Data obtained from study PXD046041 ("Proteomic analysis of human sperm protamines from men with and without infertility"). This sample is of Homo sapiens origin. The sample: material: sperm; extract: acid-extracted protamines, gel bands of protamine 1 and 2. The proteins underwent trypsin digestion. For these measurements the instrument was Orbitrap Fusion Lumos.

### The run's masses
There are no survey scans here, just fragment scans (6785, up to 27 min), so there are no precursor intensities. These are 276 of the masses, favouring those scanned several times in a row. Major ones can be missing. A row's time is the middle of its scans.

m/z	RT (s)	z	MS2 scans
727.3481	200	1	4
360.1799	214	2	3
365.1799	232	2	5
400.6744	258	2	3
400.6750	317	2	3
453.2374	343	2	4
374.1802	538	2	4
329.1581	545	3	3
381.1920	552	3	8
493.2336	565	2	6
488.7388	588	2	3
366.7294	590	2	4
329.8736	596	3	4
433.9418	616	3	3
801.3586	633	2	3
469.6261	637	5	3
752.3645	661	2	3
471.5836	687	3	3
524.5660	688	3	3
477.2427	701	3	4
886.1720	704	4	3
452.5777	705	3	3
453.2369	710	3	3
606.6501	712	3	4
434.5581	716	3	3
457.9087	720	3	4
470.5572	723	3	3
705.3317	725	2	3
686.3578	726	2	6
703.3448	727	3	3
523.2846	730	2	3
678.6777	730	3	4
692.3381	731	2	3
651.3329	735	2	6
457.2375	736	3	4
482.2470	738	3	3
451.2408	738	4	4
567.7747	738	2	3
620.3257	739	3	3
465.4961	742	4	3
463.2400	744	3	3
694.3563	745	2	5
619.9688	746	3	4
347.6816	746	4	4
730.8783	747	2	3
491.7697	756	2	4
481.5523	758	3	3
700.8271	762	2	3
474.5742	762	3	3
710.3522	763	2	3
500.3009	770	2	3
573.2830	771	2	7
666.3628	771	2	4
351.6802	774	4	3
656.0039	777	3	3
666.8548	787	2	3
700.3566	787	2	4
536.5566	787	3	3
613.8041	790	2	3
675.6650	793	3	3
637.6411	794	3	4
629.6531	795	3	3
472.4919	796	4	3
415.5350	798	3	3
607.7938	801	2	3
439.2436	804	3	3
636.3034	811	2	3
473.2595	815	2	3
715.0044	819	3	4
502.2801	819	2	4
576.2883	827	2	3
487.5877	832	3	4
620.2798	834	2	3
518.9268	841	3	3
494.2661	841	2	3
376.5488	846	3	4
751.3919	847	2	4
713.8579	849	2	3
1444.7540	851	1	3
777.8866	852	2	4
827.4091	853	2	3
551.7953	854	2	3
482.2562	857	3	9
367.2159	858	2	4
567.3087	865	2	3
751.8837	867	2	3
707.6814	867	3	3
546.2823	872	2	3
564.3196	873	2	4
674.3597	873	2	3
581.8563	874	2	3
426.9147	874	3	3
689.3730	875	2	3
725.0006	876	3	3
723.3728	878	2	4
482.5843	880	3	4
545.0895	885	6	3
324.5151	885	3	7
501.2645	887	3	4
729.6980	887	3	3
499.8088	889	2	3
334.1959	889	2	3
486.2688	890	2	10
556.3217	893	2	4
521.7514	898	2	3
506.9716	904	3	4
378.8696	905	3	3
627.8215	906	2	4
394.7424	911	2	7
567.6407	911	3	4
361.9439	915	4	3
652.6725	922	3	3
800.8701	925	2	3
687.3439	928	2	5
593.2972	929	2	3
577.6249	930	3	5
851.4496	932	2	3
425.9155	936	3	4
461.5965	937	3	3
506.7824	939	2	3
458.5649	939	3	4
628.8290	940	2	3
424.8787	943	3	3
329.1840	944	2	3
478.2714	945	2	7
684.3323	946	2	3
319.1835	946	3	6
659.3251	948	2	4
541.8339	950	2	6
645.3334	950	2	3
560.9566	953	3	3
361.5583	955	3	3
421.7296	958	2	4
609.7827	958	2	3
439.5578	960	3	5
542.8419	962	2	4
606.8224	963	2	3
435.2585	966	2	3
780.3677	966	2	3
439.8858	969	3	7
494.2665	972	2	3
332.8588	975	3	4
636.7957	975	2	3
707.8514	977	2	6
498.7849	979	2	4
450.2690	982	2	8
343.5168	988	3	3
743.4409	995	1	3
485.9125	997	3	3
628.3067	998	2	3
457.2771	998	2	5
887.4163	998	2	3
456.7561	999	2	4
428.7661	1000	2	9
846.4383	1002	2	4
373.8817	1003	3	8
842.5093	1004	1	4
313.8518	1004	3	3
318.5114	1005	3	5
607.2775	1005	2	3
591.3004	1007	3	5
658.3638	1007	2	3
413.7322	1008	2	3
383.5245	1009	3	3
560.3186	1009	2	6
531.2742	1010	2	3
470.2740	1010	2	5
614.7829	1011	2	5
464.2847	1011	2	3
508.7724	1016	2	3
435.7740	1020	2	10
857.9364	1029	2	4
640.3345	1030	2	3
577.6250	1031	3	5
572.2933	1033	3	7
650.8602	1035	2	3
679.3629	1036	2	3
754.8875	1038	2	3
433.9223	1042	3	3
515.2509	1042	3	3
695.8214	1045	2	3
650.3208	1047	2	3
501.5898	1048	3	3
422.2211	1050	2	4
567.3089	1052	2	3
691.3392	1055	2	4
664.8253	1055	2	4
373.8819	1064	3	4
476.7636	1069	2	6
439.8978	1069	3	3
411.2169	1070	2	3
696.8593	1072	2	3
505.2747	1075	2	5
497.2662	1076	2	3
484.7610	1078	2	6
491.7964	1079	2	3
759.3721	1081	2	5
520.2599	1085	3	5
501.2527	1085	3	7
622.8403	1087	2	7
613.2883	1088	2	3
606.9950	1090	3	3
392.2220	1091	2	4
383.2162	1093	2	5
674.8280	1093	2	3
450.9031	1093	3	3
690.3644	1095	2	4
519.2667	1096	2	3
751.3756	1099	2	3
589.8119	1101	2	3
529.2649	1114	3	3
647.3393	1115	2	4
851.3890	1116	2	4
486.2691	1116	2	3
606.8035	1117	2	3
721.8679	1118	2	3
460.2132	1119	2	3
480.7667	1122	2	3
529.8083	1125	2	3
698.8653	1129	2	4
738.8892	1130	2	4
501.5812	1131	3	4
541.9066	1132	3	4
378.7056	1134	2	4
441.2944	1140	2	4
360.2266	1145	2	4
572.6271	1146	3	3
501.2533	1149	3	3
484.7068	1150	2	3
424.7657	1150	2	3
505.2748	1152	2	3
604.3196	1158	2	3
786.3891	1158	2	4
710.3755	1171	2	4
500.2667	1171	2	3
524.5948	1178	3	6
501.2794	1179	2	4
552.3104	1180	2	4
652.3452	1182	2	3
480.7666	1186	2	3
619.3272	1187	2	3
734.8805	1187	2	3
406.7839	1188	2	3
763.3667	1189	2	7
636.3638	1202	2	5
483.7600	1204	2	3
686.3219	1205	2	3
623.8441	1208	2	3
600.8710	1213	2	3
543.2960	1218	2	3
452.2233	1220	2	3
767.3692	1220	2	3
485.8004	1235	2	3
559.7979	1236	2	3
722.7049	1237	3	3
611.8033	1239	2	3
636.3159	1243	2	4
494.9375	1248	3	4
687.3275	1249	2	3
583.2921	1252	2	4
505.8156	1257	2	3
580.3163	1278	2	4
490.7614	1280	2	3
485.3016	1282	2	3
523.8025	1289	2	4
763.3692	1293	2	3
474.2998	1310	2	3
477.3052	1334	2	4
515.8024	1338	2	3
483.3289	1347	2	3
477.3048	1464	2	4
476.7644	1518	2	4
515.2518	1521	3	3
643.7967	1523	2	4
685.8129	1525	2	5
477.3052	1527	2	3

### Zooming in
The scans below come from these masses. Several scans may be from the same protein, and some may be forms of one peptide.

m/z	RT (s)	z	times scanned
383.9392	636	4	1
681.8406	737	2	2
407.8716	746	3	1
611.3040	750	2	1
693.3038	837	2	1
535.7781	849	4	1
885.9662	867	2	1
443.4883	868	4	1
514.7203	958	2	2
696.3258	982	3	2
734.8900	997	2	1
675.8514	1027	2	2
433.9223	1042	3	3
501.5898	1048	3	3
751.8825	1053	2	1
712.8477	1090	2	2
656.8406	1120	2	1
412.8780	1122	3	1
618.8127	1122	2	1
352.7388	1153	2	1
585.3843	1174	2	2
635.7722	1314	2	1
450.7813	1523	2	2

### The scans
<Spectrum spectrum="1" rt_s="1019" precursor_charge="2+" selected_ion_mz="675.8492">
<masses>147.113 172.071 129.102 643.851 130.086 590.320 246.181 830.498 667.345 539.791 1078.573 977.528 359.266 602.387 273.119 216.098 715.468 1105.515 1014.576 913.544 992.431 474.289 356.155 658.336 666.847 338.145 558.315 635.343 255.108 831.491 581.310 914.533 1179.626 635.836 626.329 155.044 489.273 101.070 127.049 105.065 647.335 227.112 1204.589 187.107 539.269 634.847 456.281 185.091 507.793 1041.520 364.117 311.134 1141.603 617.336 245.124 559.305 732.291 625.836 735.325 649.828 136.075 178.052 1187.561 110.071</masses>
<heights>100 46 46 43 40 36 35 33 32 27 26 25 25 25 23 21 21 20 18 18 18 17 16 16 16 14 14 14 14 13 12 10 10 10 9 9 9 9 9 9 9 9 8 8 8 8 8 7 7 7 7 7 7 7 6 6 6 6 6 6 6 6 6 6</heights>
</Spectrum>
Candidate: GNTTM[Oxidation]DIKDLVK
Conf.: high, 99%
From: Isoform 3 of Calcium-binding tyrosine phosphorylation-regulated protein (CABYR, O75952-3) (or a close relative)
Interpreted peaks:
  147.11 y(1) +K
  246.18 y(2) +V
  359.27 y(3) +L
  474.29 y(4) +D
  602.39 y(5) +K
  715.47 y(6) +I
  830.50 y(7) +D
  977.53 y(8) +M[Oxidation]
  489.27 y(8)^2+
  1078.57 y(9) +T
  539.79 y(9)^2+
  1179.63 y(10) +T
  590.32 y(10)^2+
  647.34 y(11)^2+ +N
  172.07 b(2) +GN
  273.12 b(3) +T
  992.43 b(9)
  1105.52 b(10) +L
  1204.59 b(11) +V
  129.10 y(1)-18
  130.09 y(1)-17
  456.28 y(4)-18
  1014.58 y(9)-64
  507.79 y(9)-64^2+
  558.32 y(10)-64^2+
  581.31 y(10)-18^2+
  155.04 b(2)-17
  255.11 b(3)-18
  356.16 b(4)-18
  732.29 b(7)-17
  1041.52 b(10)-64
  1187.56 b(11)-17
  245.12 a(3)
  643.85 prec-64^2+
  666.85 prec-18^2+
  667.35 prec-17^2+
  216.10 int(NT)
  364.12 int(TM[Oxidation]D)

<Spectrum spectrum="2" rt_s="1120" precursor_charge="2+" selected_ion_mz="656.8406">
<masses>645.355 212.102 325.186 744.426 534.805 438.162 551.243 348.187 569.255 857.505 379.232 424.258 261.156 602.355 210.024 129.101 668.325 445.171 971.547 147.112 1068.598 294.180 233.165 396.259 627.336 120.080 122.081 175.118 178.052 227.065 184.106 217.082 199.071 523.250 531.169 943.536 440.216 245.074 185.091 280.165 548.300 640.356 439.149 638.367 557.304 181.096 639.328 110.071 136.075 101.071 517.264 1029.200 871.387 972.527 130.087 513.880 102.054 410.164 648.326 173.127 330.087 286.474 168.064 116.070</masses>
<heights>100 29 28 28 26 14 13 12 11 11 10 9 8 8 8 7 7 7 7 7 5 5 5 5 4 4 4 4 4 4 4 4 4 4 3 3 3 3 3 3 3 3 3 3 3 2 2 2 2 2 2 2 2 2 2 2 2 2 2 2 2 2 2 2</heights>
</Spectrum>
Candidate: EDPNLVPSISNK
Conf.: high, 99%
From: Cytochrome c oxidase subunit 5B, mitochondrial (COX5B, P10606)
Interpreted peaks:
  147.11 y(1) +K
  261.16 y(2) +N
  348.19 y(3) +S
  548.30 y(5) +SI
  645.36 y(6) +P
  744.43 y(7) +V
  857.51 y(8) +L
  971.55 y(9) +N
  1068.60 y(10) +P
  534.81 y(10)^2+
  245.07 b(2) +ED
  569.26 b(5) +PNL
  668.33 b(6) +V
  129.10 y(1)-18
  130.09 y(1)-17
  627.34 y(6)-18
  227.07 b(2)-18
  438.16 b(4)-18
  439.15 b(4)-17
  551.24 b(5)-18
  102.05 a(1)
  217.08 a(2)
  648.33 prec-17^2+
  184.11 int(PN-28)
  185.09 int(PS)
  212.10 int(PN)
  325.19 int(PNL)
  440.22 int(DPNL)

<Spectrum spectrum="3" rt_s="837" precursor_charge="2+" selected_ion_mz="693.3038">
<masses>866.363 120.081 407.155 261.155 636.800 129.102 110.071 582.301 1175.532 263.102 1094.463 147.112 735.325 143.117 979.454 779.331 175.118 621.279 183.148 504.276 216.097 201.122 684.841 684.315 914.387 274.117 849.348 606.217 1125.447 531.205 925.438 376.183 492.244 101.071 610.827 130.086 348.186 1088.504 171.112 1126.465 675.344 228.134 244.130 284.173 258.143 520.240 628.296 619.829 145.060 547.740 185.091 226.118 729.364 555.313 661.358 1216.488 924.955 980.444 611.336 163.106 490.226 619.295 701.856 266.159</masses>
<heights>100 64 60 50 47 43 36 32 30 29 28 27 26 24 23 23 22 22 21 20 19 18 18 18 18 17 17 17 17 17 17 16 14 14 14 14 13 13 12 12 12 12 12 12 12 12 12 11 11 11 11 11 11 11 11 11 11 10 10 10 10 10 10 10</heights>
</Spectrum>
Candidate: GSFDISC[Carbamidomethyl]DKDNK
Conf.: high, 99%
From: Cathelicidin antimicrobial peptide (CAMP, P49913)
Interpreted peaks:
  147.11 y(1) +K
  261.16 y(2) +N
  376.18 y(3) +D
  504.28 y(4) +K
  619.30 y(5) +D
  779.33 y(6) +C[Carbamidomethyl]
  866.36 y(7) +S
  979.45 y(8) +I
  490.23 y(8)^2+
  1094.46 y(9) +D
  547.74 y(9)^2+
  621.28 y(10)^2+ +F
  145.06 b(2) +GS
  407.16 b(4) +FD
  520.24 b(5) +I
  1125.45 b(10)
  129.10 y(1)-18
  130.09 y(1)-17
  244.13 y(2)-17
  849.35 y(7)-17
  274.12 b(3)-18
  492.24 a(5)
  201.12 int(IS)
  263.10 int(FD)
  120.08 imm(F)

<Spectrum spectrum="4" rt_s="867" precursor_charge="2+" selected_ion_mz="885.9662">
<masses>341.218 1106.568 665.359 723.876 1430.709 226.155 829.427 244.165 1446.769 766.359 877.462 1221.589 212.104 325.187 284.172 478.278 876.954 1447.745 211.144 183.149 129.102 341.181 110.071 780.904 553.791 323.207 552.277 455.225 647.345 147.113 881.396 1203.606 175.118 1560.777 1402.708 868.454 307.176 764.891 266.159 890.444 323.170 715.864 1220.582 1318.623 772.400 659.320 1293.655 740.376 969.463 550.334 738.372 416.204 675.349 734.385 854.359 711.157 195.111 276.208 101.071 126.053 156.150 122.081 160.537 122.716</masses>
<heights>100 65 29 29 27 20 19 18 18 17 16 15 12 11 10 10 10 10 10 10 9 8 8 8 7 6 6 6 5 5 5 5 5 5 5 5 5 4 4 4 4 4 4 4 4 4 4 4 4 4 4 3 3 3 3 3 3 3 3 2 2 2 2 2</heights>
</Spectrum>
Candidate: LPNPKDPQFQQHPPK
Conf.: high, 99%
From: Isoform 3 of Calcium-binding tyrosine phosphorylation-regulated protein (CABYR, O75952-3)
Interpreted peaks:
  147.11 y(1) +K
  244.17 y(2) +P
  341.22 y(3) +P
  478.28 y(4) +H
  734.39 y(6) +QQ
  1106.57 y(9) +PQF
  553.79 y(9)^2+
  1221.59 y(10) +D
  675.35 y(11)^2+ +K
  1446.77 y(12) +P
  723.88 y(12)^2+
  1560.78 y(13) +N
  780.90 y(13)^2+
  829.43 y(14)^2+ +P
  211.14 b(2) +LP
  325.19 b(3) +N
  550.33 b(5) +PK
  665.36 b(6) +D
  1293.66 b(11)
  647.35 b(11)^2+
  1430.71 b(12) +H
  715.86 b(12)^2+
  129.10 y(1)-18
  226.16 y(2)-18
  323.21 y(3)-18
  1203.61 y(10)-18
  772.40 y(13)-17^2+
  307.18 b(3)-18
  183.15 a(2)
  876.95 prec-18^2+
  877.46 prec-17^2+
  195.11 int(PP)
  212.10 int(PN)
  341.18 int(PKD)
  455.23 int(NPKD)
  552.28 int(PNPKD)
  766.36 int(PQFQQH)
  101.07 imm(Q)
  110.07 imm(H)

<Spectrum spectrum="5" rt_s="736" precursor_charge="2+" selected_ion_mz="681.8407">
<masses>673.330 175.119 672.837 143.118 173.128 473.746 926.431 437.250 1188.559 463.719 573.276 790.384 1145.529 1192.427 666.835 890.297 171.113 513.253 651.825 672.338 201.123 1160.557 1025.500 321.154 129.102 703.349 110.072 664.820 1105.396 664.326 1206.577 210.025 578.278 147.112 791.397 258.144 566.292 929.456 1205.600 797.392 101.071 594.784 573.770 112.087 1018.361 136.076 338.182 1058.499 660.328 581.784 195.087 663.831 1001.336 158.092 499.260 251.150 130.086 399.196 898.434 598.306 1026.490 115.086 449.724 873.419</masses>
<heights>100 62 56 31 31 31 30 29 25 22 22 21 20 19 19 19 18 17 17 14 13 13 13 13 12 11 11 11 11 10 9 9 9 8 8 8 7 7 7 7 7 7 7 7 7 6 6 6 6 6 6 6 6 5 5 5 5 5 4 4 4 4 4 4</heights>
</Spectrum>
Candidate: SLSERSHEVYR
Conf.: high, 99%
From: Protamine-2 (PRM2, P04554)
Interpreted peaks:
  175.12 y(1) +R
  338.18 y(2) +Y
  437.25 y(3) +V
  566.29 y(4) +E
  703.35 y(5) +H
  790.38 y(6) +S
  473.75 y(7)^2+ +R
  581.78 y(9)^2+ +SE
  201.12 b(2) +SL
  660.33 b(6)
  797.39 b(7) +H
  399.20 b(7)^2+
  926.43 b(8) +E
  463.72 b(8)^2+
  1025.50 b(9) +V
  513.25 b(9)^2+
  1188.56 b(10) +Y
  594.78 b(10)^2+
  158.09 y(1)-17
  321.15 y(2)-17
  929.46 y(7)-17
  1058.50 y(8)-17
  1145.53 y(9)-17
  173.13 a(2)
  898.43 a(8)
  672.84 prec-18^2+
  673.33 prec-17^2+
  110.07 imm(H)
  112.09 imm(R-17)
  136.08 imm(Y)

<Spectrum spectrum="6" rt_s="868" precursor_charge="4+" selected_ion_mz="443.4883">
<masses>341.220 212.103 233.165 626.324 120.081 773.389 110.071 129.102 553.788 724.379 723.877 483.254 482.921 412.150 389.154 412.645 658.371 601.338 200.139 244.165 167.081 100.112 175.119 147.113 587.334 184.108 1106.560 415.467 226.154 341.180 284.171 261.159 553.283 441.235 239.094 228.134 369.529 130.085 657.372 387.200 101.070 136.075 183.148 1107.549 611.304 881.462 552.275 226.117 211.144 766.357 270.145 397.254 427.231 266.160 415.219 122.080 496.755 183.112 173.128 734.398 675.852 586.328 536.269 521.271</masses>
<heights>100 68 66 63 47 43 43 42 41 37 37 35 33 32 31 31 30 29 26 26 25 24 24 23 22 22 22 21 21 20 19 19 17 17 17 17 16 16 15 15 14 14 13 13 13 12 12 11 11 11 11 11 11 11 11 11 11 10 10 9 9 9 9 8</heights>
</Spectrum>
Same neutral mass as scan 4, in a different charge state and at about the same time. Recurring here: that scan's b(2), y(1), y(2), y(3), y(6), y(9)^2+ and y(12)^2+.
Candidate: LPNPKDPQFQQHPPK
Conf.: high, 99%
From: Isoform 3 of Calcium-binding tyrosine phosphorylation-regulated protein (CABYR, O75952-3)
Interpreted peaks:
  147.11 y(1) +K
  244.17 y(2) +P
  341.22 y(3) +P
  734.40 y(6) +QQH
  881.46 y(7) +F
  441.24 y(7)^2+
  553.79 y(9)^2+ +PQ
  369.53 y(9)^3+
  611.30 y(10)^2+ +D
  723.88 y(12)^2+ +PK
  482.92 y(12)^3+
  553.28 y(14)^3+ +PN
  415.22 y(14)^4+
  211.14 b(2) +LP
  129.10 y(1)-18
  130.09 y(1)-17
  226.15 y(2)-18
  496.76 y(8)-17^2+
  183.15 a(2)
  341.18 int(PKD)
  552.28 int(PNPKD)
  766.36 int(PQFQQH)
  101.07 imm(Q)
  110.07 imm(H)
  120.08 imm(F)
  483.25 y(12)^3+ 13C
  724.38 y(12)^2+ 13C

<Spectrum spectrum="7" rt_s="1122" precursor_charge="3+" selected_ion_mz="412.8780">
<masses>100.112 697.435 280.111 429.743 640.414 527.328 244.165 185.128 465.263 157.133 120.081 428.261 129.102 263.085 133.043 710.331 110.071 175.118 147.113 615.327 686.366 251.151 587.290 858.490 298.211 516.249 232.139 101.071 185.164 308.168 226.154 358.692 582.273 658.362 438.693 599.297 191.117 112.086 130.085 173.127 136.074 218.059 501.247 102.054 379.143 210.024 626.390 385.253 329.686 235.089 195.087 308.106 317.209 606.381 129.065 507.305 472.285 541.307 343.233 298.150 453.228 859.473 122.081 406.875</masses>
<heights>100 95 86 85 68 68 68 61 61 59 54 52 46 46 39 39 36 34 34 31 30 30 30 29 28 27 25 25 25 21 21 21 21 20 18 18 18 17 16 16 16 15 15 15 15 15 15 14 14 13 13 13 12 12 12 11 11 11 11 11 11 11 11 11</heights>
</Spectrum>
Candidate: C[Carbamidomethyl]FAPFRDVPK
Conf.: high, 99%
From: FMR1 neighbor protein (FMR1NB, Q8N0W7)
Interpreted peaks:
  147.11 y(1) +K
  244.17 y(2) +P
  343.23 y(3) +V
  858.49 y(7)
  429.74 y(7)^2+
  465.26 y(8)^2+ +A
  308.11 b(2) +C[Carbamidomethyl]F
  379.14 b(3) +A
  129.10 y(1)-18
  130.09 y(1)-17
  226.15 y(2)-18
  438.69 b(7)-18^2+
  133.04 a(1)
  280.11 a(2)
  406.88 prec-18^3+
  615.33 int(PFRDV)
  112.09 imm(R-17)
  120.08 imm(F)

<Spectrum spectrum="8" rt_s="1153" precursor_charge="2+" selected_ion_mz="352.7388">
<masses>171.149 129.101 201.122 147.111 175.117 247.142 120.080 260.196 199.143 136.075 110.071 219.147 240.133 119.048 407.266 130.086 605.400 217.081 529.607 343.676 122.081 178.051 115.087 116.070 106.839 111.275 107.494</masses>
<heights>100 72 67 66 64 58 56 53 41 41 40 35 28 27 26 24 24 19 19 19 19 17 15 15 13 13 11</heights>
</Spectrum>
Candidate: no reliable match

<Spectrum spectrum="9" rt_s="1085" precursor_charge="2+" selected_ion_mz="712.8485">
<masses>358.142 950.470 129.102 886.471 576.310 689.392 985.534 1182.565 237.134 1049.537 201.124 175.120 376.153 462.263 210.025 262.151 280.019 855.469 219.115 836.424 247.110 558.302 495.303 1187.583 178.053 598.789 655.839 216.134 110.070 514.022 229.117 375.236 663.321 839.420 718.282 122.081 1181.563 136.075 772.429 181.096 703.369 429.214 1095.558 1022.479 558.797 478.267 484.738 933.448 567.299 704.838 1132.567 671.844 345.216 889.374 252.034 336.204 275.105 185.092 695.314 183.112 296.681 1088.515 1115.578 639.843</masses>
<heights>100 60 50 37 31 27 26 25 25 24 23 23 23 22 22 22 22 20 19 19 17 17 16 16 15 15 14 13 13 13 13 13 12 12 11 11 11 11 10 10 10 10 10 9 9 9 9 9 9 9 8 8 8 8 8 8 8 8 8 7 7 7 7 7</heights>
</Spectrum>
Candidate: EVM[Oxidation]VNM[Oxidation]LNSLSR
Conf.: high, 99%
From: Sperm microtubule inner protein 6 (SPMIP6, Q8NCR6)
Interpreted peaks:
  175.12 y(1) +R
  262.15 y(2) +S
  375.24 y(3) +L
  462.26 y(4) +S
  576.31 y(5) +N
  689.39 y(6) +L
  836.42 y(7) +M[Oxidation]
  950.47 y(8) +N
  1049.54 y(9) +V
  598.79 y(10)^2+ +M[Oxidation]
  229.12 b(2) +EV
  376.15 b(3) +M[Oxidation]
  558.30 y(5)-18
  772.43 y(7)-64
  886.47 y(8)-64
  933.45 y(8)-17
  985.53 y(9)-64
  358.14 b(3)-18
  718.28 b(6)-18
  201.12 a(2)
  219.12 int(VM[Oxidation]-28)
  247.11 int(VM[Oxidation])

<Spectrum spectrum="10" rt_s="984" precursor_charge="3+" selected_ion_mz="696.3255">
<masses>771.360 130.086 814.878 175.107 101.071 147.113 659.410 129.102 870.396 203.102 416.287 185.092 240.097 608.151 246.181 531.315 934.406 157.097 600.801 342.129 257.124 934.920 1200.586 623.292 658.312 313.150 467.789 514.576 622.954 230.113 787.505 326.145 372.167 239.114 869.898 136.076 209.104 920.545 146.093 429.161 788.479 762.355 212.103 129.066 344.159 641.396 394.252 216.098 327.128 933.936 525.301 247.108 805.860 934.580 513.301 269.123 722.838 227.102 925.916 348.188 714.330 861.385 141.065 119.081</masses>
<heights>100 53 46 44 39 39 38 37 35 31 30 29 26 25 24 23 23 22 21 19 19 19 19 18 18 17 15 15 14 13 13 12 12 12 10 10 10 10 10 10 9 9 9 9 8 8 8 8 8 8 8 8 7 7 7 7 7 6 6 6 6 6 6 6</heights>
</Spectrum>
Candidate: TTQQSPEDC[Trioxidation]DFKKDGLVK
Conf.: fairly high, 90%
From: Cathelicidin antimicrobial peptide (CAMP, P49913)
Interpreted peaks:
  147.11 y(1) +K
  246.18 y(2) +V
  416.29 y(4) +GL
  531.32 y(5) +D
  659.41 y(6) +K
  787.51 y(7) +K
  394.25 y(7)^2+
  934.58 y(8) +F
  467.79 y(8)^2+
  525.30 y(9)^2+ +D
  1200.59 y(10) +C[Trioxidation]
  600.80 y(10)^2+
  658.31 y(11)^2+ +D
  722.84 y(12)^2+ +E
  771.36 y(13)^2+ +P
  814.88 y(14)^2+ +S
  203.10 b(2) +TT
  129.10 y(1)-18
  130.09 y(1)-17
  513.30 y(5)-18
  641.40 y(6)-18
  714.33 y(12)-17^2+
  762.36 y(13)-18^2+
  869.90 y(15)-18^2+
  870.40 y(15)-17^2+
  933.94 y(16)-18^2+
  185.09 b(2)-18
  313.15 b(3)-18
  175.11 a(2)
  212.10 int(TQ-18)
  216.10 int(QS)
  227.10 int(PE)
  230.11 int(TQ)
  257.12 int(QQ)
  326.15 int(QQS-18)
  342.13 int(PED)
  344.16 int(QQS)
  429.16 int(SPED)
  608.15 int(PEDC[Trioxidation]D)
  101.07 imm(Q)

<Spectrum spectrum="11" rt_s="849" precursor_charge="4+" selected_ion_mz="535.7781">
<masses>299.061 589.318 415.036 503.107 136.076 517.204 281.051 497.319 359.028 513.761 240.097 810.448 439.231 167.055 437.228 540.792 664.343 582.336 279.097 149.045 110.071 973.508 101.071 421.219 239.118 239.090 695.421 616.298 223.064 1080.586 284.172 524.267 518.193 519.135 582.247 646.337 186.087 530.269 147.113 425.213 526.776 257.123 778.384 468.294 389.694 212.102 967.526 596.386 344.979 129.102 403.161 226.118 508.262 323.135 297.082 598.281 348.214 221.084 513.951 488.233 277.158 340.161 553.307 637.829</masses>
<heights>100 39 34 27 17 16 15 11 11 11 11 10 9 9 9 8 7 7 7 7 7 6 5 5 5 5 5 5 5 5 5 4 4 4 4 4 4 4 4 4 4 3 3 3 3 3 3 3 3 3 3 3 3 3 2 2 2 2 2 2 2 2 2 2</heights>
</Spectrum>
Candidate: HTLSPQNANPPSGQDVPRPK
Conf.: high, 99%
From: Isoform 3 of Calcium-binding tyrosine phosphorylation-regulated protein (CABYR, O75952-3)
Interpreted peaks:
  147.11 y(1) +K
  497.32 y(4) +PRP
  596.39 y(5) +V
  1080.59 y(10)
  540.79 y(10)^2+
  589.32 y(11)^2+ +P
  646.34 y(12)^2+ +N
  439.23 b(4)
  664.34 b(6) +PQ
  778.38 b(7) +N
  389.69 b(7)^2+
  425.21 b(8)^2+ +A
  129.10 y(1)-18
  637.83 y(12)-17^2+
  421.22 b(4)-18
  340.16 int(PQN)
  582.25 int(PPSGQD)
  101.07 imm(Q)
  110.07 imm(H)

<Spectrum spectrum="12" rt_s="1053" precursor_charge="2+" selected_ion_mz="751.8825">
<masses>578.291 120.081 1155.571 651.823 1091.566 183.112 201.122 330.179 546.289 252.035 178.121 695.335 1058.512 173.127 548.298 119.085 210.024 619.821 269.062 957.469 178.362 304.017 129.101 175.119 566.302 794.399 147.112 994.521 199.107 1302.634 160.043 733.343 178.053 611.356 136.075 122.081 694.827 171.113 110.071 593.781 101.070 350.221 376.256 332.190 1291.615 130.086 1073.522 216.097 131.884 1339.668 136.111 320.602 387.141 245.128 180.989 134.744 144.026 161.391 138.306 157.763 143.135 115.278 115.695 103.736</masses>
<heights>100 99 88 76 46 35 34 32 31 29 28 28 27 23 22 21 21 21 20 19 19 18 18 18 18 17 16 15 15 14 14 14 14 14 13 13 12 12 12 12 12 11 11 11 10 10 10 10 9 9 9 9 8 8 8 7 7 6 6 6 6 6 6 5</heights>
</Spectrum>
Candidate: VTFPTYVM[Oxidation]GDTKK
Conf.: high, 99%
From: Isoform 3 of Calcium-binding tyrosine phosphorylation-regulated protein (CABYR, O75952-3)
Interpreted peaks:
  147.11 y(1) +K
  376.26 y(3) +TK
  548.30 y(5) +GD
  695.34 y(6) +M[Oxidation]
  794.40 y(7) +V
  957.47 y(8) +Y
  1058.51 y(9) +T
  1155.57 y(10) +P
  578.29 y(10)^2+
  1302.63 y(11) +F
  651.82 y(11)^2+
  201.12 b(2) +VT
  546.29 b(5) +FPT
  129.10 y(1)-18
  130.09 y(1)-17
  994.52 y(9)-64
  1091.57 y(10)-64
  619.82 y(11)-64^2+
  183.11 b(2)-18
  330.18 b(3)-18
  173.13 a(2)
  171.11 int(PT-28)
  199.11 int(PT)
  245.13 int(FP)
  120.08 imm(F)
  136.08 imm(Y)

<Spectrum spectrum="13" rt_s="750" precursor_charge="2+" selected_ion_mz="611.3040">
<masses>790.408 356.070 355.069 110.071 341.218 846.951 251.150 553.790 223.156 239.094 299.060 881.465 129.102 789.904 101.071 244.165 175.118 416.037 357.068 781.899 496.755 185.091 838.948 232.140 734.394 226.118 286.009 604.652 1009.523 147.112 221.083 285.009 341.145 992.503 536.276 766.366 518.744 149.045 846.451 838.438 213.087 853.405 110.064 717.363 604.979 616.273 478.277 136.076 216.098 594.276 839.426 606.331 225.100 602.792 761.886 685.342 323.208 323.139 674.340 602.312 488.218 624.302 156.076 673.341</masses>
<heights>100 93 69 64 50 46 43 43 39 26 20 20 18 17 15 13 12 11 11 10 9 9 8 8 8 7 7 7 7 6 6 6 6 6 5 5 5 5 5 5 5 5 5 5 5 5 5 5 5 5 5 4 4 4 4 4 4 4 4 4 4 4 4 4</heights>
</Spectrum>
Relative to scan 4, this peptide measures about 549.32 Da lighter. Recurring here: scan 4's y(1), y(2), y(3), y(4), y(6) and y(9)^2+.
Candidate: DPQFQQHPPK
Conf.: high, 99%
From: Isoform 3 of Calcium-binding tyrosine phosphorylation-regulated protein (CABYR, O75952-3)
Interpreted peaks:
  147.11 y(1) +K
  244.17 y(2) +P
  341.22 y(3) +P
  478.28 y(4) +H
  606.33 y(5) +Q
  734.39 y(6) +Q
  881.47 y(7) +F
  1009.52 y(8) +Q
  553.79 y(9)^2+ +P
  213.09 b(2) +DP
  341.15 b(3) +Q
  488.22 b(4) +F
  616.27 b(5) +Q
  129.10 y(1)-18
  323.21 y(3)-18
  717.36 y(6)-17
  992.50 y(8)-17
  496.76 y(8)-17^2+
  323.14 b(3)-18
  185.09 a(2)
  602.79 prec-17^2+
  766.37 int(PQFQQH)
  101.07 imm(Q)
  110.07 imm(H)

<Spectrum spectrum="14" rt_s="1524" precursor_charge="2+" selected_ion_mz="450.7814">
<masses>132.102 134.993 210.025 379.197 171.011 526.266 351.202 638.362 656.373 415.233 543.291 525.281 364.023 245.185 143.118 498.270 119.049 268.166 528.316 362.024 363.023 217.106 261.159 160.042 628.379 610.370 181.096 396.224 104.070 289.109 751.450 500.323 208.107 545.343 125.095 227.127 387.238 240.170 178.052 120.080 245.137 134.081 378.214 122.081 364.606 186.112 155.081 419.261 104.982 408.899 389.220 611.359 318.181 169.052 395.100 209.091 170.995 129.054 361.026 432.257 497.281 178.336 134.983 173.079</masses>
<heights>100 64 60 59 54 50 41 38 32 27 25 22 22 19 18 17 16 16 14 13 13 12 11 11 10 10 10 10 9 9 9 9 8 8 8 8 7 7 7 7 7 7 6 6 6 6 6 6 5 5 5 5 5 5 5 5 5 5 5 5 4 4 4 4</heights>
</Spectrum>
Candidate: QPGIFLIL
Conf.: high, 98%
From: PIK3R3 upstream open reading frame protein (P3R3URF, A0A087WWA1)
Interpreted peaks:
  132.10 y(1) +L
  245.19 y(2) +I
  396.22 b(4)
  543.29 b(5) +F
  656.37 b(6) +L
  208.11 b(2)-18
  209.09 b(2)-17
  378.21 b(4)-18
  379.20 b(4)-17
  525.28 b(5)-18
  526.27 b(5)-17
  638.36 b(6)-18
  751.45 b(7)-18
  628.38 a(6)
  268.17 int(PGI)
  318.18 int(GIF)
  415.23 int(PGIF)
  528.32 int(PGIFL)
  120.08 imm(F)

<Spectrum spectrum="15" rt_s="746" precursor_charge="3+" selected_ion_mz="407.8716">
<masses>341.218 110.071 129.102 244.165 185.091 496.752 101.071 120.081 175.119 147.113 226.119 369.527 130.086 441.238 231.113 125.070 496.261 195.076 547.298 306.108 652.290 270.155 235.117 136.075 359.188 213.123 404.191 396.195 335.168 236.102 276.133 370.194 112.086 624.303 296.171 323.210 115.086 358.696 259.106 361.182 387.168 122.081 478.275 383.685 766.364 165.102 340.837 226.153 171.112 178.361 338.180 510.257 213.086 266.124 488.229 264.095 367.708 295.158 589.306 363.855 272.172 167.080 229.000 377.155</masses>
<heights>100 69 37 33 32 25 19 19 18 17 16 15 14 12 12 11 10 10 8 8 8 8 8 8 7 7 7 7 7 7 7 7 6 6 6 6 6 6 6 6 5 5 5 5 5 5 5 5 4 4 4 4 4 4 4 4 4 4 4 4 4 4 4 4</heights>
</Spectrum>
The same neutral mass as scan 13, at another charge and at about the same time. The peaks in common include that scan's b(2), y(1), y(2), y(3) and y(4).
Candidate: DPQFQQHPPK
Conf.: high, 99%
From: Isoform 3 of Calcium-binding tyrosine phosphorylation-regulated protein (CABYR, O75952-3)
Interpreted peaks:
  147.11 y(1) +K
  244.17 y(2) +P
  341.22 y(3) +P
  171.11 y(3)^2+
  478.28 y(4) +H
  367.71 y(6)^2+ +QQ
  441.24 y(7)^2+ +F
  369.53 y(9)^3+ +PQ
  213.09 b(2) +DP
  129.10 y(1)-18
  130.09 y(1)-17
  226.15 y(2)-18
  323.21 y(3)-18
  589.31 y(5)-17
  295.16 y(5)-17^2+
  359.19 y(6)-17^2+
  496.75 y(8)-17^2+
  195.08 b(2)-18
  185.09 a(2)
  226.12 int(PQ)
  235.12 int(HP)
  266.12 int(QH)
  276.13 int(QF)
  404.19 int(QFQ)
  766.36 int(PQFQQH)
  101.07 imm(Q)
  110.07 imm(H)
  120.08 imm(F)

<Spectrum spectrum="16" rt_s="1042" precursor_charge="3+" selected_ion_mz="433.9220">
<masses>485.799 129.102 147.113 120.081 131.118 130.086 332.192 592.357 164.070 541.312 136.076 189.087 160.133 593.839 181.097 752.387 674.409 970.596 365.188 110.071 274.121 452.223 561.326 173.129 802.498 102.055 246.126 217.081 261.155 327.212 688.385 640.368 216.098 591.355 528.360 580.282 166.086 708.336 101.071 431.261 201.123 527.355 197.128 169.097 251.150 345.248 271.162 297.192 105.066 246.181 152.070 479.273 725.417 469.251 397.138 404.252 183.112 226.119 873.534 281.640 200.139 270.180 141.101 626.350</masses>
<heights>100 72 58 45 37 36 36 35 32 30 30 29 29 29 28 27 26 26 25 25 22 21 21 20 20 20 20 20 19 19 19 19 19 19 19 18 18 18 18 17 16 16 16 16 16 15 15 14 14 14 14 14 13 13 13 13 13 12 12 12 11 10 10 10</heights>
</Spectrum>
Candidate: LSEPAKITDVVK
Conf.: high, 99%
From: Kallikrein-2 (KLK2, P20151)
Interpreted peaks:
  147.11 y(1) +K
  246.18 y(2) +V
  345.25 y(3) +V
  173.13 y(3)^2+
  561.33 y(5) +TD
  674.41 y(6) +I
  802.50 y(7) +K
  873.53 y(8) +A
  970.60 y(9) +P
  485.80 y(9)^2+
  593.84 y(11)^2+ +SE
  201.12 b(2) +LS
  626.35 b(6)
  129.10 y(1)-18
  130.09 y(1)-17
  541.31 y(10)-18^2+
  183.11 b(2)-18
  469.25 b(9)-18^2+
  297.19 int(PAK)
  102.06 imm(E)

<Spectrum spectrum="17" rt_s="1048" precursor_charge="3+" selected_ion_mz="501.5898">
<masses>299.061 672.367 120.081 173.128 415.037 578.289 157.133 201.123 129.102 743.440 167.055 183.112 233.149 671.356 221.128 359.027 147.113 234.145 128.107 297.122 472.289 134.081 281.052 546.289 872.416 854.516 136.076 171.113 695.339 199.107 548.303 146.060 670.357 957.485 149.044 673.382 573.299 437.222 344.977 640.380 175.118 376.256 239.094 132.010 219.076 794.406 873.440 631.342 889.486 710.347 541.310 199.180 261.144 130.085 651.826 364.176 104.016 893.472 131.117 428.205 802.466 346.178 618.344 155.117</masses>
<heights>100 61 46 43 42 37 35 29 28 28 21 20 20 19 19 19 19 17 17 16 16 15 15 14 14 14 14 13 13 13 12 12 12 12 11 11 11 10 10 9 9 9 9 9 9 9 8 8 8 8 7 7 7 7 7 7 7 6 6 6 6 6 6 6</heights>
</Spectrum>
The same neutral mass as scan 12, at another charge and at about the same time. Recurring here: scan 12's b(5), y(1), y(3), y(5), y(6), y(7), y(10)^2+ and y(11)^2+.
Candidate: VTFPTYVM[Oxidation]GDTKK
Conf.: high, 99%
From: Isoform 3 of Calcium-binding tyrosine phosphorylation-regulated protein (CABYR, O75952-3)
Interpreted peaks:
  147.11 y(1) +K
  376.26 y(3) +TK
  548.30 y(5) +GD
  695.34 y(6) +M[Oxidation]
  794.41 y(7) +V
  578.29 y(10)^2+ +PTY
  651.83 y(11)^2+ +F
  201.12 b(2) +VT
  546.29 b(5) +FPT
  129.10 y(1)-18
  130.09 y(1)-17
  631.34 y(6)-64
  893.47 y(8)-64
  183.11 b(2)-18
  173.13 a(2)
  346.18 int(TFP)
  120.08 imm(F)
  136.08 imm(Y)

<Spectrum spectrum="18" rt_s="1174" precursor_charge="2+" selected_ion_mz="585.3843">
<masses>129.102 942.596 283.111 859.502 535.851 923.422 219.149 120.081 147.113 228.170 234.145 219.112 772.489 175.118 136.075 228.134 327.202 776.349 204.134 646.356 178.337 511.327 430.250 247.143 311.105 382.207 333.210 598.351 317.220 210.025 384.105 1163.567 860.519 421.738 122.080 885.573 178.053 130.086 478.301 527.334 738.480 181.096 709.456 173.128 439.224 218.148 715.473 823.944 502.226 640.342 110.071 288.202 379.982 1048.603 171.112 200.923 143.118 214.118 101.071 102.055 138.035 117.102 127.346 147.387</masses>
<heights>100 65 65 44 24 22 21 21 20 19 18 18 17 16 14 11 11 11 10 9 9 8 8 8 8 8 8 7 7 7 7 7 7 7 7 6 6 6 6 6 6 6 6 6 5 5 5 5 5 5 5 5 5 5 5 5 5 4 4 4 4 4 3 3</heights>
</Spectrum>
Candidate: VKGLGGLIVVSK
Conf.: high, 99%
From: Isoaspartyl peptidase/L-asparaginase (ASRGL1, Q7L266)
Interpreted peaks:
  147.11 y(1) +K
  234.15 y(2) +S
  333.21 y(3) +V
  715.47 y(7)
  772.49 y(8) +G
  885.57 y(9) +L
  942.60 y(10) +G
  535.85 y(11)^2+ +K
  228.17 b(2) +VK
  738.48 b(8)
  129.10 y(1)-18
  130.09 y(1)-17
  527.33 y(11)-17^2+
  228.13 int(GLG)

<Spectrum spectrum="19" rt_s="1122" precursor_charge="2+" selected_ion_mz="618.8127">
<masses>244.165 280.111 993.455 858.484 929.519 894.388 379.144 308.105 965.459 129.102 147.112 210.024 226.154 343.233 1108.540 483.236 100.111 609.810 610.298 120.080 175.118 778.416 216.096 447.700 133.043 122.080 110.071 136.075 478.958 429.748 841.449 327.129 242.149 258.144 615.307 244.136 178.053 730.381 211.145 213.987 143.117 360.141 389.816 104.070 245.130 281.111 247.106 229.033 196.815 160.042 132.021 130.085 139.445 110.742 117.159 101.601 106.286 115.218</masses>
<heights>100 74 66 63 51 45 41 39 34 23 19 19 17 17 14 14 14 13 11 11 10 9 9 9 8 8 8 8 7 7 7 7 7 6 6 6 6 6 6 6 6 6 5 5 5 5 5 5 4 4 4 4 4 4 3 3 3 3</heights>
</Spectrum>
The same neutral mass as scan 7, in a different charge state and at about the same time. The peaks in common include scan 7's b(2), b(3), y(1), y(2), y(3), y(7) and y(7)^2+.
Candidate: C[Carbamidomethyl]FAPFRDVPK
Conf.: high, 98%
From: FMR1 neighbor protein (FMR1NB, Q8N0W7)
Interpreted peaks:
  147.11 y(1) +K
  244.17 y(2) +P
  343.23 y(3) +V
  858.48 y(7)
  429.75 y(7)^2+
  929.52 y(8) +A
  308.11 b(2) +C[Carbamidomethyl]F
  379.14 b(3) +A
  894.39 b(7)
  447.70 b(7)^2+
  993.46 b(8) +V
  129.10 y(1)-18
  130.09 y(1)-17
  226.15 y(2)-18
  841.45 y(7)-17
  133.04 a(1)
  280.11 a(2)
  965.46 a(8)
  609.81 prec-18^2+
  610.30 prec-17^2+
  245.13 int(PF)
  120.08 imm(F)

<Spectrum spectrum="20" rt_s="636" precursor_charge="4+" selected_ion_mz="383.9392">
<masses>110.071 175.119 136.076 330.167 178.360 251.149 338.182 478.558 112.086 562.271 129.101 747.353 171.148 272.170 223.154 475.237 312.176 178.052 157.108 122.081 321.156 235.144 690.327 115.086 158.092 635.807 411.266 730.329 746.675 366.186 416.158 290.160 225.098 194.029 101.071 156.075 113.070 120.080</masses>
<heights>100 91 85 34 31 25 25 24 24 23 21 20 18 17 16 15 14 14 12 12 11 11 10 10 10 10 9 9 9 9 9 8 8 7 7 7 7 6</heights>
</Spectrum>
Candidate: VYERTHGQSHYR
Conf.: high, 99%
From: Protamine-2 (PRM2, P04554)
Interpreted peaks:
  175.12 y(1) +R
  338.18 y(2) +Y
  475.24 y(3) +H
  562.27 y(4) +S
  690.33 y(5) +Q
  747.35 y(6) +G
  635.81 y(10)^2+
  478.56 y(11)^3+ +Y
  157.11 y(1)-18
  158.09 y(1)-17
  321.16 y(2)-17
  730.33 y(6)-17
  235.14 a(2)
  225.10 int(SH)
  101.07 imm(Q)
  110.07 imm(H)
  112.09 imm(R-17)
  136.08 imm(Y)

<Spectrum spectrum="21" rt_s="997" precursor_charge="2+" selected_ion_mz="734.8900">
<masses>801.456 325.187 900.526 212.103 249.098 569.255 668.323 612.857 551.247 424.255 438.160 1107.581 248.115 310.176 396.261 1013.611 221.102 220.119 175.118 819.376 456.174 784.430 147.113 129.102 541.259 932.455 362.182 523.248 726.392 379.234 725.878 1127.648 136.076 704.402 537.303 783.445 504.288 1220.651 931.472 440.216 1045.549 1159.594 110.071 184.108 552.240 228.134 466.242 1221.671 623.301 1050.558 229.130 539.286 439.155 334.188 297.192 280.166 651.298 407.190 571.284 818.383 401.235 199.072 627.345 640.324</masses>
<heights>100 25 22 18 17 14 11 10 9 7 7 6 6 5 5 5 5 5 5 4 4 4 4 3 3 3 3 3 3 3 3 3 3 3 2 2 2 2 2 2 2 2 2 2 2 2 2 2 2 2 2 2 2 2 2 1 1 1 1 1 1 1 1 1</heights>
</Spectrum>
Relative to scan 2, this peptide measures about 156.10 Da heavier. Shared peaks include that scan's b(5) and b(6). Shifted by that mass: scan 2's y(3) to 504.29 (y(4) here), y(5) to 704.40 (y(6) here), y(6) to 801.46 (y(7) here), y(7) to 900.53 (y(8) here), y(8) to 1013.61 (y(9) here).
Candidate: EDPNLVPSISNKR
Conf.: high, 99%
From: Cytochrome c oxidase subunit 5B, mitochondrial (COX5B, P10606)
Interpreted peaks:
  175.12 y(1) +R
  504.29 y(4) +SNK
  704.40 y(6) +SI
  801.46 y(7) +P
  401.24 y(7)^2+
  900.53 y(8) +V
  1013.61 y(9) +L
  1127.65 y(10) +N
  612.86 y(11)^2+ +P
  456.17 b(4)
  569.26 b(5) +L
  668.32 b(6) +V
  783.45 y(7)-18
  784.43 y(7)-17
  438.16 b(4)-18
  551.25 b(5)-18
  651.30 b(6)-17
  541.26 a(5)
  725.88 prec-18^2+
  184.11 int(PN-28)
  212.10 int(PN)
  228.13 int(NL)
  325.19 int(PNL)
  424.26 int(PNLV)
  440.22 int(DPNL)
  627.35 int(PSISNK)

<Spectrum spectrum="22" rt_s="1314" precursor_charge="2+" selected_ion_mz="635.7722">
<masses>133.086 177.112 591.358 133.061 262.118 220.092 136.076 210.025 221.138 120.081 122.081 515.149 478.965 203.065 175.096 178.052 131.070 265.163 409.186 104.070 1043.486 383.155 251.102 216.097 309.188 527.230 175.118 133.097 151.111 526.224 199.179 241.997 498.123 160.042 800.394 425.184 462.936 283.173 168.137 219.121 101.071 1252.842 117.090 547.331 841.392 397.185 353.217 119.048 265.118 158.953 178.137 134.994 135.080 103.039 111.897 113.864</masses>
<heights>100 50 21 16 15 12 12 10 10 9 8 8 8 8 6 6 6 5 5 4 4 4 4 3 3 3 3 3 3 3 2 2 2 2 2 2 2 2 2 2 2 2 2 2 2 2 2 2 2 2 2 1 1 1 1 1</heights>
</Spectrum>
Candidate: FNFYTSQYSN
Conf.: high, 99%
From: Ciliary microtubule inner protein 3 (CIMIP3, X6R8D5)
Interpreted peaks:
  133.06 y(1) +N
  220.09 y(2) +S
  383.16 y(3) +Y
  262.12 b(2) +FN
  409.19 b(3) +F
  203.07 y(2)-17
  101.07 imm(Q)
  120.08 imm(F)
  136.08 imm(Y)

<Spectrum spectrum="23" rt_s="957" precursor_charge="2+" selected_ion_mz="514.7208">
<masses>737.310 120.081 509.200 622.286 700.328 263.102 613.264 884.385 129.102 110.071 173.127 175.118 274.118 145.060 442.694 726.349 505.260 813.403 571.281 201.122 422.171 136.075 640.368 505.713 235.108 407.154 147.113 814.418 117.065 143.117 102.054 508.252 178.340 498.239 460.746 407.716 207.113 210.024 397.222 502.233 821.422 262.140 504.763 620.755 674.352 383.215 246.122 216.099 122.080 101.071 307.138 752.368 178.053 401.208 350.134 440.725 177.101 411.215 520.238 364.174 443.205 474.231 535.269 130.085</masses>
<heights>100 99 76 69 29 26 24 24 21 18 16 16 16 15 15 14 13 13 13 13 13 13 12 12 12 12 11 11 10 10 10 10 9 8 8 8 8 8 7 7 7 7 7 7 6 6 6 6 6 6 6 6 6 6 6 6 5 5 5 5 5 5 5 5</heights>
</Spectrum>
Relative to scan 3, the neutral mass is about 357.17 Da lighter. Recurring here: scan 3's b(2), b(4), b(5) and y(1). Moved by the same mass, divided by the ion's charge: scan 3's y(6) to 422.17 (y(3) here), y(7) to 509.20 (y(4) here), y(8) to 622.29 (y(5) here), y(9) to 737.31 (y(6) here), y(10)^2+ to 442.69 (y(7)^2+ here).
Candidate: GSFDISC[Carbamidomethyl]DK
Conf.: high, 99%
From: Cathelicidin antimicrobial peptide (CAMP, P49913)
Interpreted peaks:
  147.11 y(1) +K
  262.14 y(2) +D
  422.17 y(3) +C[Carbamidomethyl]
  509.20 y(4) +S
  622.29 y(5) +I
  737.31 y(6) +D
  884.39 y(7) +F
  442.69 y(7)^2+
  145.06 b(2) +GS
  407.15 b(4) +FD
  520.24 b(5) +I
  129.10 y(1)-18
  130.09 y(1)-17
  274.12 b(3)-18
  502.23 b(5)-18
  117.07 a(2)
  505.71 prec-18^2+
  173.13 int(IS-28)
  201.12 int(IS)
  207.11 int(SF-28)
  235.11 int(SF)
  263.10 int(FD)
  350.13 int(SFD)
  120.08 imm(F)
Likely also present: RTSPEELLNDHAR, charge 3, m/z 513.26; its peaks: y(1) 175.12, y(3) 383.22, y(4) 498.24, b(5) 571.28, b(6) 700.33, b(7) 813.40

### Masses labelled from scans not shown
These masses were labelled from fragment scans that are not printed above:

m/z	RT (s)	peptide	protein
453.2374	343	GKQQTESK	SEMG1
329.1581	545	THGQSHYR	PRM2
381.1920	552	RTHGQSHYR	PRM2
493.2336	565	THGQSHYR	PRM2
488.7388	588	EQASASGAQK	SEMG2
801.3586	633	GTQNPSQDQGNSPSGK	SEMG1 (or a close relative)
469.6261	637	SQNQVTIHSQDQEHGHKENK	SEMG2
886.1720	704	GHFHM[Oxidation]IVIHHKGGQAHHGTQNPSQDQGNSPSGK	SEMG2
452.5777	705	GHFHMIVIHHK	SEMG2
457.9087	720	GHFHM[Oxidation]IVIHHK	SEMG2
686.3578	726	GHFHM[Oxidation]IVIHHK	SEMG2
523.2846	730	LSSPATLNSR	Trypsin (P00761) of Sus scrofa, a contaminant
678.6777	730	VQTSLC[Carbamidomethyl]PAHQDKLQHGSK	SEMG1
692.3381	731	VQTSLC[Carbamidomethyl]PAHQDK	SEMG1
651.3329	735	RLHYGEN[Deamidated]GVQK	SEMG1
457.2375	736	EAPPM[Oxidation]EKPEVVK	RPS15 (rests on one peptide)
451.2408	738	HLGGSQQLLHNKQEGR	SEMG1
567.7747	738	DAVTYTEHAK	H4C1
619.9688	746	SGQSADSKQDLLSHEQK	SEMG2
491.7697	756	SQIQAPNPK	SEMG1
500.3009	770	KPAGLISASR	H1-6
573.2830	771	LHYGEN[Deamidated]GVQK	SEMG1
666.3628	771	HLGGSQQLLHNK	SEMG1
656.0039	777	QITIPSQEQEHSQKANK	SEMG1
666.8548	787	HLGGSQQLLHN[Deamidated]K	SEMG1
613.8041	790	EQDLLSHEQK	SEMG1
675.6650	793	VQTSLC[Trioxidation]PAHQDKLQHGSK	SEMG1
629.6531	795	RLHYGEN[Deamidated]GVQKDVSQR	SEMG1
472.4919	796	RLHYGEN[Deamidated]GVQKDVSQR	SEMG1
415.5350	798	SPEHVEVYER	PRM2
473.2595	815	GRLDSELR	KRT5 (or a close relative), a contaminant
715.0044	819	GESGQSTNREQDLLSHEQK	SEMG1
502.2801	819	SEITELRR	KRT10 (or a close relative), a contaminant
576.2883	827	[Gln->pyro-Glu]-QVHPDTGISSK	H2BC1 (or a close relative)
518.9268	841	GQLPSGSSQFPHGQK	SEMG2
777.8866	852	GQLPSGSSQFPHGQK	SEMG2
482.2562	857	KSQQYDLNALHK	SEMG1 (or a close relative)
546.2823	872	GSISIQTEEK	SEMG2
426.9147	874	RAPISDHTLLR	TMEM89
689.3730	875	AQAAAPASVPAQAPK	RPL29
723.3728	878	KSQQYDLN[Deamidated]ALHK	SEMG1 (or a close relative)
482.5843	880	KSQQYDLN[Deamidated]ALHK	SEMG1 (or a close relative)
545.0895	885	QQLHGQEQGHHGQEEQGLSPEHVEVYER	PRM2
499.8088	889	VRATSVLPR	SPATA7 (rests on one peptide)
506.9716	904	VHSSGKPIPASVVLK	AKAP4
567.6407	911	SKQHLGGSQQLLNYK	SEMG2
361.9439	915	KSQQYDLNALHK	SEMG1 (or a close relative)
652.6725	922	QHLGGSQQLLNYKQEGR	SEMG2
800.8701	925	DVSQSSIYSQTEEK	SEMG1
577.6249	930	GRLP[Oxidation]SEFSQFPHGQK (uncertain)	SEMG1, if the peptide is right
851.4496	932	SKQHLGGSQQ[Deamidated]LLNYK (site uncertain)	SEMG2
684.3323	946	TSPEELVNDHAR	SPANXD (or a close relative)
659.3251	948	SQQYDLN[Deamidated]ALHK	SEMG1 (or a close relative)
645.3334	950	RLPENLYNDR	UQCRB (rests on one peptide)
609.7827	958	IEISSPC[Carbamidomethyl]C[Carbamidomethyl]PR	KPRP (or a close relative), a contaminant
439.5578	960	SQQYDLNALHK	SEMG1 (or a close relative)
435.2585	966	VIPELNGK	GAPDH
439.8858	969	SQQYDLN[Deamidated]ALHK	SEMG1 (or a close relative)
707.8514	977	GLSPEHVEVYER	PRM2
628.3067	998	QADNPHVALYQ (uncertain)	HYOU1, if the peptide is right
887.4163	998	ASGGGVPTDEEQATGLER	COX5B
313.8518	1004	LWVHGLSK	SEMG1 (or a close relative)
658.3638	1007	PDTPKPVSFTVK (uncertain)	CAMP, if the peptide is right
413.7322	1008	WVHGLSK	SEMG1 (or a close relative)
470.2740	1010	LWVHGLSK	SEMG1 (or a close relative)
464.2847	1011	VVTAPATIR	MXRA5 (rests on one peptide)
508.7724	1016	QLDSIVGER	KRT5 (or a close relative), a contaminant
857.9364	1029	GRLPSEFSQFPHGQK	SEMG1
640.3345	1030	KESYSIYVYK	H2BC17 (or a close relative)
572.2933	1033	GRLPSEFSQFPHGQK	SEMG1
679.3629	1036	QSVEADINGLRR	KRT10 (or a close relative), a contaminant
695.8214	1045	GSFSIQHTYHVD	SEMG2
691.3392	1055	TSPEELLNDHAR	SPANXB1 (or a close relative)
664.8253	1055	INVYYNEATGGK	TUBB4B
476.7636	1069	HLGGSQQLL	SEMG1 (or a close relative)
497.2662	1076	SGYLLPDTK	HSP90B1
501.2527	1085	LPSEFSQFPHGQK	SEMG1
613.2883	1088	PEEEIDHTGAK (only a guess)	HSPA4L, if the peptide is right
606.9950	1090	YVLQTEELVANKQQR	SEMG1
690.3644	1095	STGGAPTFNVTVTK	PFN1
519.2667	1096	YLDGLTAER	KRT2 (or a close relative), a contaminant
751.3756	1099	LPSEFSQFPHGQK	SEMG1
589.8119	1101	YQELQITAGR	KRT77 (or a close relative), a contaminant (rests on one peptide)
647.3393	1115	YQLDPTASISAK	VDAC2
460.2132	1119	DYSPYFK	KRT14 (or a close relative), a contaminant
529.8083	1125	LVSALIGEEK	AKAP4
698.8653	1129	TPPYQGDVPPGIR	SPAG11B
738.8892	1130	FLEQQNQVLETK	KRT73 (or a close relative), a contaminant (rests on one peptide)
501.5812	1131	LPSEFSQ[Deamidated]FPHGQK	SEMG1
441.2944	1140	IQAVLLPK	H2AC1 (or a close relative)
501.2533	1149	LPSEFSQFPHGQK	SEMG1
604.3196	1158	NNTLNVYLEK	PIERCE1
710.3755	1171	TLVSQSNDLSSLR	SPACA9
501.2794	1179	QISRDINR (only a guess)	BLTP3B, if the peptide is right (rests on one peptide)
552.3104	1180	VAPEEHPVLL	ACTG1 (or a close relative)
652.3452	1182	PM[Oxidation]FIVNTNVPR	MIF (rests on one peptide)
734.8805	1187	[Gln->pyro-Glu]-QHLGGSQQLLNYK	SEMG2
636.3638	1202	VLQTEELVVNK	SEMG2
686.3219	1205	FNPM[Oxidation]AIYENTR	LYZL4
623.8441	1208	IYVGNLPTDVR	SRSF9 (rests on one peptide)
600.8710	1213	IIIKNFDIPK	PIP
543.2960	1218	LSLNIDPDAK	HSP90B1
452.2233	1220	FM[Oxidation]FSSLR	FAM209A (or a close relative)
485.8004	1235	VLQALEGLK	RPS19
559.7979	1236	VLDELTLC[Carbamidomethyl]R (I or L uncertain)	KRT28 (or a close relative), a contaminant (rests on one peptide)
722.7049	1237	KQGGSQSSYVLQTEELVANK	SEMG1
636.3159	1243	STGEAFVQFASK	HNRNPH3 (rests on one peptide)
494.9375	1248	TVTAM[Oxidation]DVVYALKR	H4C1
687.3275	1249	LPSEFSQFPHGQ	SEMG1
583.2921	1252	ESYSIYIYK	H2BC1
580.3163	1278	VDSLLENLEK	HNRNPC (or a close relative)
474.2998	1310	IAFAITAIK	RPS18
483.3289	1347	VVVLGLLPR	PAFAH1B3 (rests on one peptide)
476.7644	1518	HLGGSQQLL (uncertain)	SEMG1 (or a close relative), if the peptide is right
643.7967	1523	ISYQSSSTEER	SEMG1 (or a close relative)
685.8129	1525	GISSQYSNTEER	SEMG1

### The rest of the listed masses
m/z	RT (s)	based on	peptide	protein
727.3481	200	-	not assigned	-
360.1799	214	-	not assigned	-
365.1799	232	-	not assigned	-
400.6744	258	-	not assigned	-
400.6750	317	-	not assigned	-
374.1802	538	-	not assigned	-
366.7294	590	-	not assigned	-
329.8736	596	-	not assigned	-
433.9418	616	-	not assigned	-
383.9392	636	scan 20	VYERTHGQSHYR	PRM2
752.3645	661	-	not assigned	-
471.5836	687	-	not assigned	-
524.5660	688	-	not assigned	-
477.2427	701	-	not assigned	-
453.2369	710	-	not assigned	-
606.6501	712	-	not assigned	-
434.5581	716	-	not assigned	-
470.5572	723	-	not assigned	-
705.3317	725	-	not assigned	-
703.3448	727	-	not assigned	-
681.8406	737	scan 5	SLSERSHEVYR	PRM2
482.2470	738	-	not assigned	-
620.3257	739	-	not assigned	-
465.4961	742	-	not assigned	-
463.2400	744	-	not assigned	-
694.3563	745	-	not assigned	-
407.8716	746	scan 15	DPQFQQHPPK	CABYR
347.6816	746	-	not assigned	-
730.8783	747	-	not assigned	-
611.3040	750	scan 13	DPQFQQHPPK	CABYR
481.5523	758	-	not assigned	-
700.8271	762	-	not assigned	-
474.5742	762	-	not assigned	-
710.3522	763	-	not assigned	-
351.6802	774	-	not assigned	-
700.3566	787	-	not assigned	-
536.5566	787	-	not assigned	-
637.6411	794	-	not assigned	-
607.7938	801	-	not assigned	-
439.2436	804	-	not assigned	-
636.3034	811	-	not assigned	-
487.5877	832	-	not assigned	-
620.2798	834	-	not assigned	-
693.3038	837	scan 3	GSFDISC[Carbamidomethyl]DKDNK	CAMP
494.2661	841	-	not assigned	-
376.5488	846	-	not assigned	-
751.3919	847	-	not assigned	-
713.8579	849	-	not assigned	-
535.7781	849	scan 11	HTLSPQNANPPSGQDVPRPK	CABYR
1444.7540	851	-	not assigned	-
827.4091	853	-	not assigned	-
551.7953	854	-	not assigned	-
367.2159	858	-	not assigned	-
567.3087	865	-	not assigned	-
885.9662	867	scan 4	LPNPKDPQFQQHPPK	CABYR
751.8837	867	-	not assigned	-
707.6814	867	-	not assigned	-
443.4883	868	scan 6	LPNPKDPQFQQHPPK	CABYR
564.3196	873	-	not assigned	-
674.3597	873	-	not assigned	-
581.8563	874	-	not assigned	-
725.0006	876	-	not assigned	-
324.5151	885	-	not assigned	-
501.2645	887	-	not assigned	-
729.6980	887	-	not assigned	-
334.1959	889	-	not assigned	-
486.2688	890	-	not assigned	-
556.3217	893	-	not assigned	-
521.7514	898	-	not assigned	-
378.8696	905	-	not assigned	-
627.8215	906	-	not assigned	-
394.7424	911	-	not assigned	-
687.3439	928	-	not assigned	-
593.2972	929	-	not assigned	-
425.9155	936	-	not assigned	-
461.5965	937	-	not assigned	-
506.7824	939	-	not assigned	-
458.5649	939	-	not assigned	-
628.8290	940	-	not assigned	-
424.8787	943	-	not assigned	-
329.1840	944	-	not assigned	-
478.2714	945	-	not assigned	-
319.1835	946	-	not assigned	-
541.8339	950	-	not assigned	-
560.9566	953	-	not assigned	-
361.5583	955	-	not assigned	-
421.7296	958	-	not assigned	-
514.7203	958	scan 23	GSFDISC[Carbamidomethyl]DK	CAMP
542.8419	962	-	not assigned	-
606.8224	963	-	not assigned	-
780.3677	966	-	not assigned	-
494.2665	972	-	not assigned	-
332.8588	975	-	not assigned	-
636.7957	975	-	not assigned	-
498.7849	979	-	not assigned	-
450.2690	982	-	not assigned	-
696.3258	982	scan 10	TTQQSPEDC[Trioxidation]DFKKDGLVK	CAMP
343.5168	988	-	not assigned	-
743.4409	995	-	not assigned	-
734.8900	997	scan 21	EDPNLVPSISNKR	COX5B
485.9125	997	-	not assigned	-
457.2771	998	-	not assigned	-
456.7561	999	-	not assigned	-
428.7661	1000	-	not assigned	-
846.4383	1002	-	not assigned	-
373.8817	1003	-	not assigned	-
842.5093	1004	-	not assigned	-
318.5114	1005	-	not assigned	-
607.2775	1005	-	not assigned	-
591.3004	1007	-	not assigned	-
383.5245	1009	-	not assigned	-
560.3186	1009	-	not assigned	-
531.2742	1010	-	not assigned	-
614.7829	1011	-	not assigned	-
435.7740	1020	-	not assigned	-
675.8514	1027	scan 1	GNTTM[Oxidation]DIKDLVK	CABYR (or a close relative)
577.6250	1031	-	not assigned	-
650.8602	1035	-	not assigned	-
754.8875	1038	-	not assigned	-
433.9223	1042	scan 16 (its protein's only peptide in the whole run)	LSEPAKITDVVK	KLK2 (rests on one peptide)
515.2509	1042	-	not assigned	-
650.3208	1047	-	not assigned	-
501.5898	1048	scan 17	VTFPTYVM[Oxidation]GDTKK	CABYR
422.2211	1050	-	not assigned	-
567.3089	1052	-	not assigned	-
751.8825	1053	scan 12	VTFPTYVM[Oxidation]GDTKK	CABYR
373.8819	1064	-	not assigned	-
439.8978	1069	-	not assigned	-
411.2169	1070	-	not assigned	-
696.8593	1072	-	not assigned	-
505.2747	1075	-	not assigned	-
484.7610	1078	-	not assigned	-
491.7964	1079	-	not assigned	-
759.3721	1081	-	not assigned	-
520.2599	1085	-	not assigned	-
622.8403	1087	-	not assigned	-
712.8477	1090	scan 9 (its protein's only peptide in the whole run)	EVM[Oxidation]VNM[Oxidation]LNSLSR	SPMIP6 (rests on one peptide)
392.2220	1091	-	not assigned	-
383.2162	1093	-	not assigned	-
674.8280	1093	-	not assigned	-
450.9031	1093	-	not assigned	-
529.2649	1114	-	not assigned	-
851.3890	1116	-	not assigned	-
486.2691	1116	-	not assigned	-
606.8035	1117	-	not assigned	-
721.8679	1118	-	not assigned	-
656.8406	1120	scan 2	EDPNLVPSISNK	COX5B
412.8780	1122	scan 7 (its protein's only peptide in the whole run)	C[Carbamidomethyl]FAPFRDVPK	FMR1NB (rests on one peptide)
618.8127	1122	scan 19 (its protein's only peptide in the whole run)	C[Carbamidomethyl]FAPFRDVPK	FMR1NB (rests on one peptide)
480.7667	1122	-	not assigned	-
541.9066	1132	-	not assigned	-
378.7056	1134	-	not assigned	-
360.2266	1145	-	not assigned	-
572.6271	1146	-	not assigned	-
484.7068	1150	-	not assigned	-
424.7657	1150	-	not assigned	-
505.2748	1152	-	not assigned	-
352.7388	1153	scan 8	not assigned	-
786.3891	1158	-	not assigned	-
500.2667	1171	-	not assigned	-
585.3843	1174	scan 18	VKGLGGLIVVSK	ASRGL1
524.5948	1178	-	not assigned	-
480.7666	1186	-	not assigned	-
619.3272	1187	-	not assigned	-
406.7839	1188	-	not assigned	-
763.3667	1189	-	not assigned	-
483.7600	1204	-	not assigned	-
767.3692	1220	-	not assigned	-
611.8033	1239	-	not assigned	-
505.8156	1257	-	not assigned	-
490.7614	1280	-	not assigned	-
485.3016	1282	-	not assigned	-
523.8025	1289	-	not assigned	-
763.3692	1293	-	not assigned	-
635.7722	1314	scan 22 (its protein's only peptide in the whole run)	FNFYTSQYSN	CIMIP3 (rests on one peptide)
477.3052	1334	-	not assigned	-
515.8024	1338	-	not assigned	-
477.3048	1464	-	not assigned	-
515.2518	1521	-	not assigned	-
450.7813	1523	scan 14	QPGIFLIL	P3R3URF
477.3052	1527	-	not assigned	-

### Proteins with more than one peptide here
- Scans 1, 4, 6, 11, 12, 13, 15 and 17: 5 peptides of Isoform 3 of Calcium-binding tyrosine phosphorylation-regulated protein (CABYR, O75952-3). These scans cover residues 49-60, 227-254 and 308-327 of its 379 residues. 1 of the peptides could also come from a close relative.
- Scans 2 and 21: 2 peptides of Cytochrome c oxidase subunit 5B, mitochondrial (COX5B, P10606). These scans cover residues 75-87 of its 129 residues.
- Scans 3, 10 and 23: 3 peptides of Cathelicidin antimicrobial peptide (CAMP, P49913). These scans cover residues 89-106 and 119-130 of its 170 residues.
- Scans 5 and 20: 2 peptides of Protamine-2 (PRM2, P04554). These scans cover residues 8-18 and 43-54 of its 102 residues.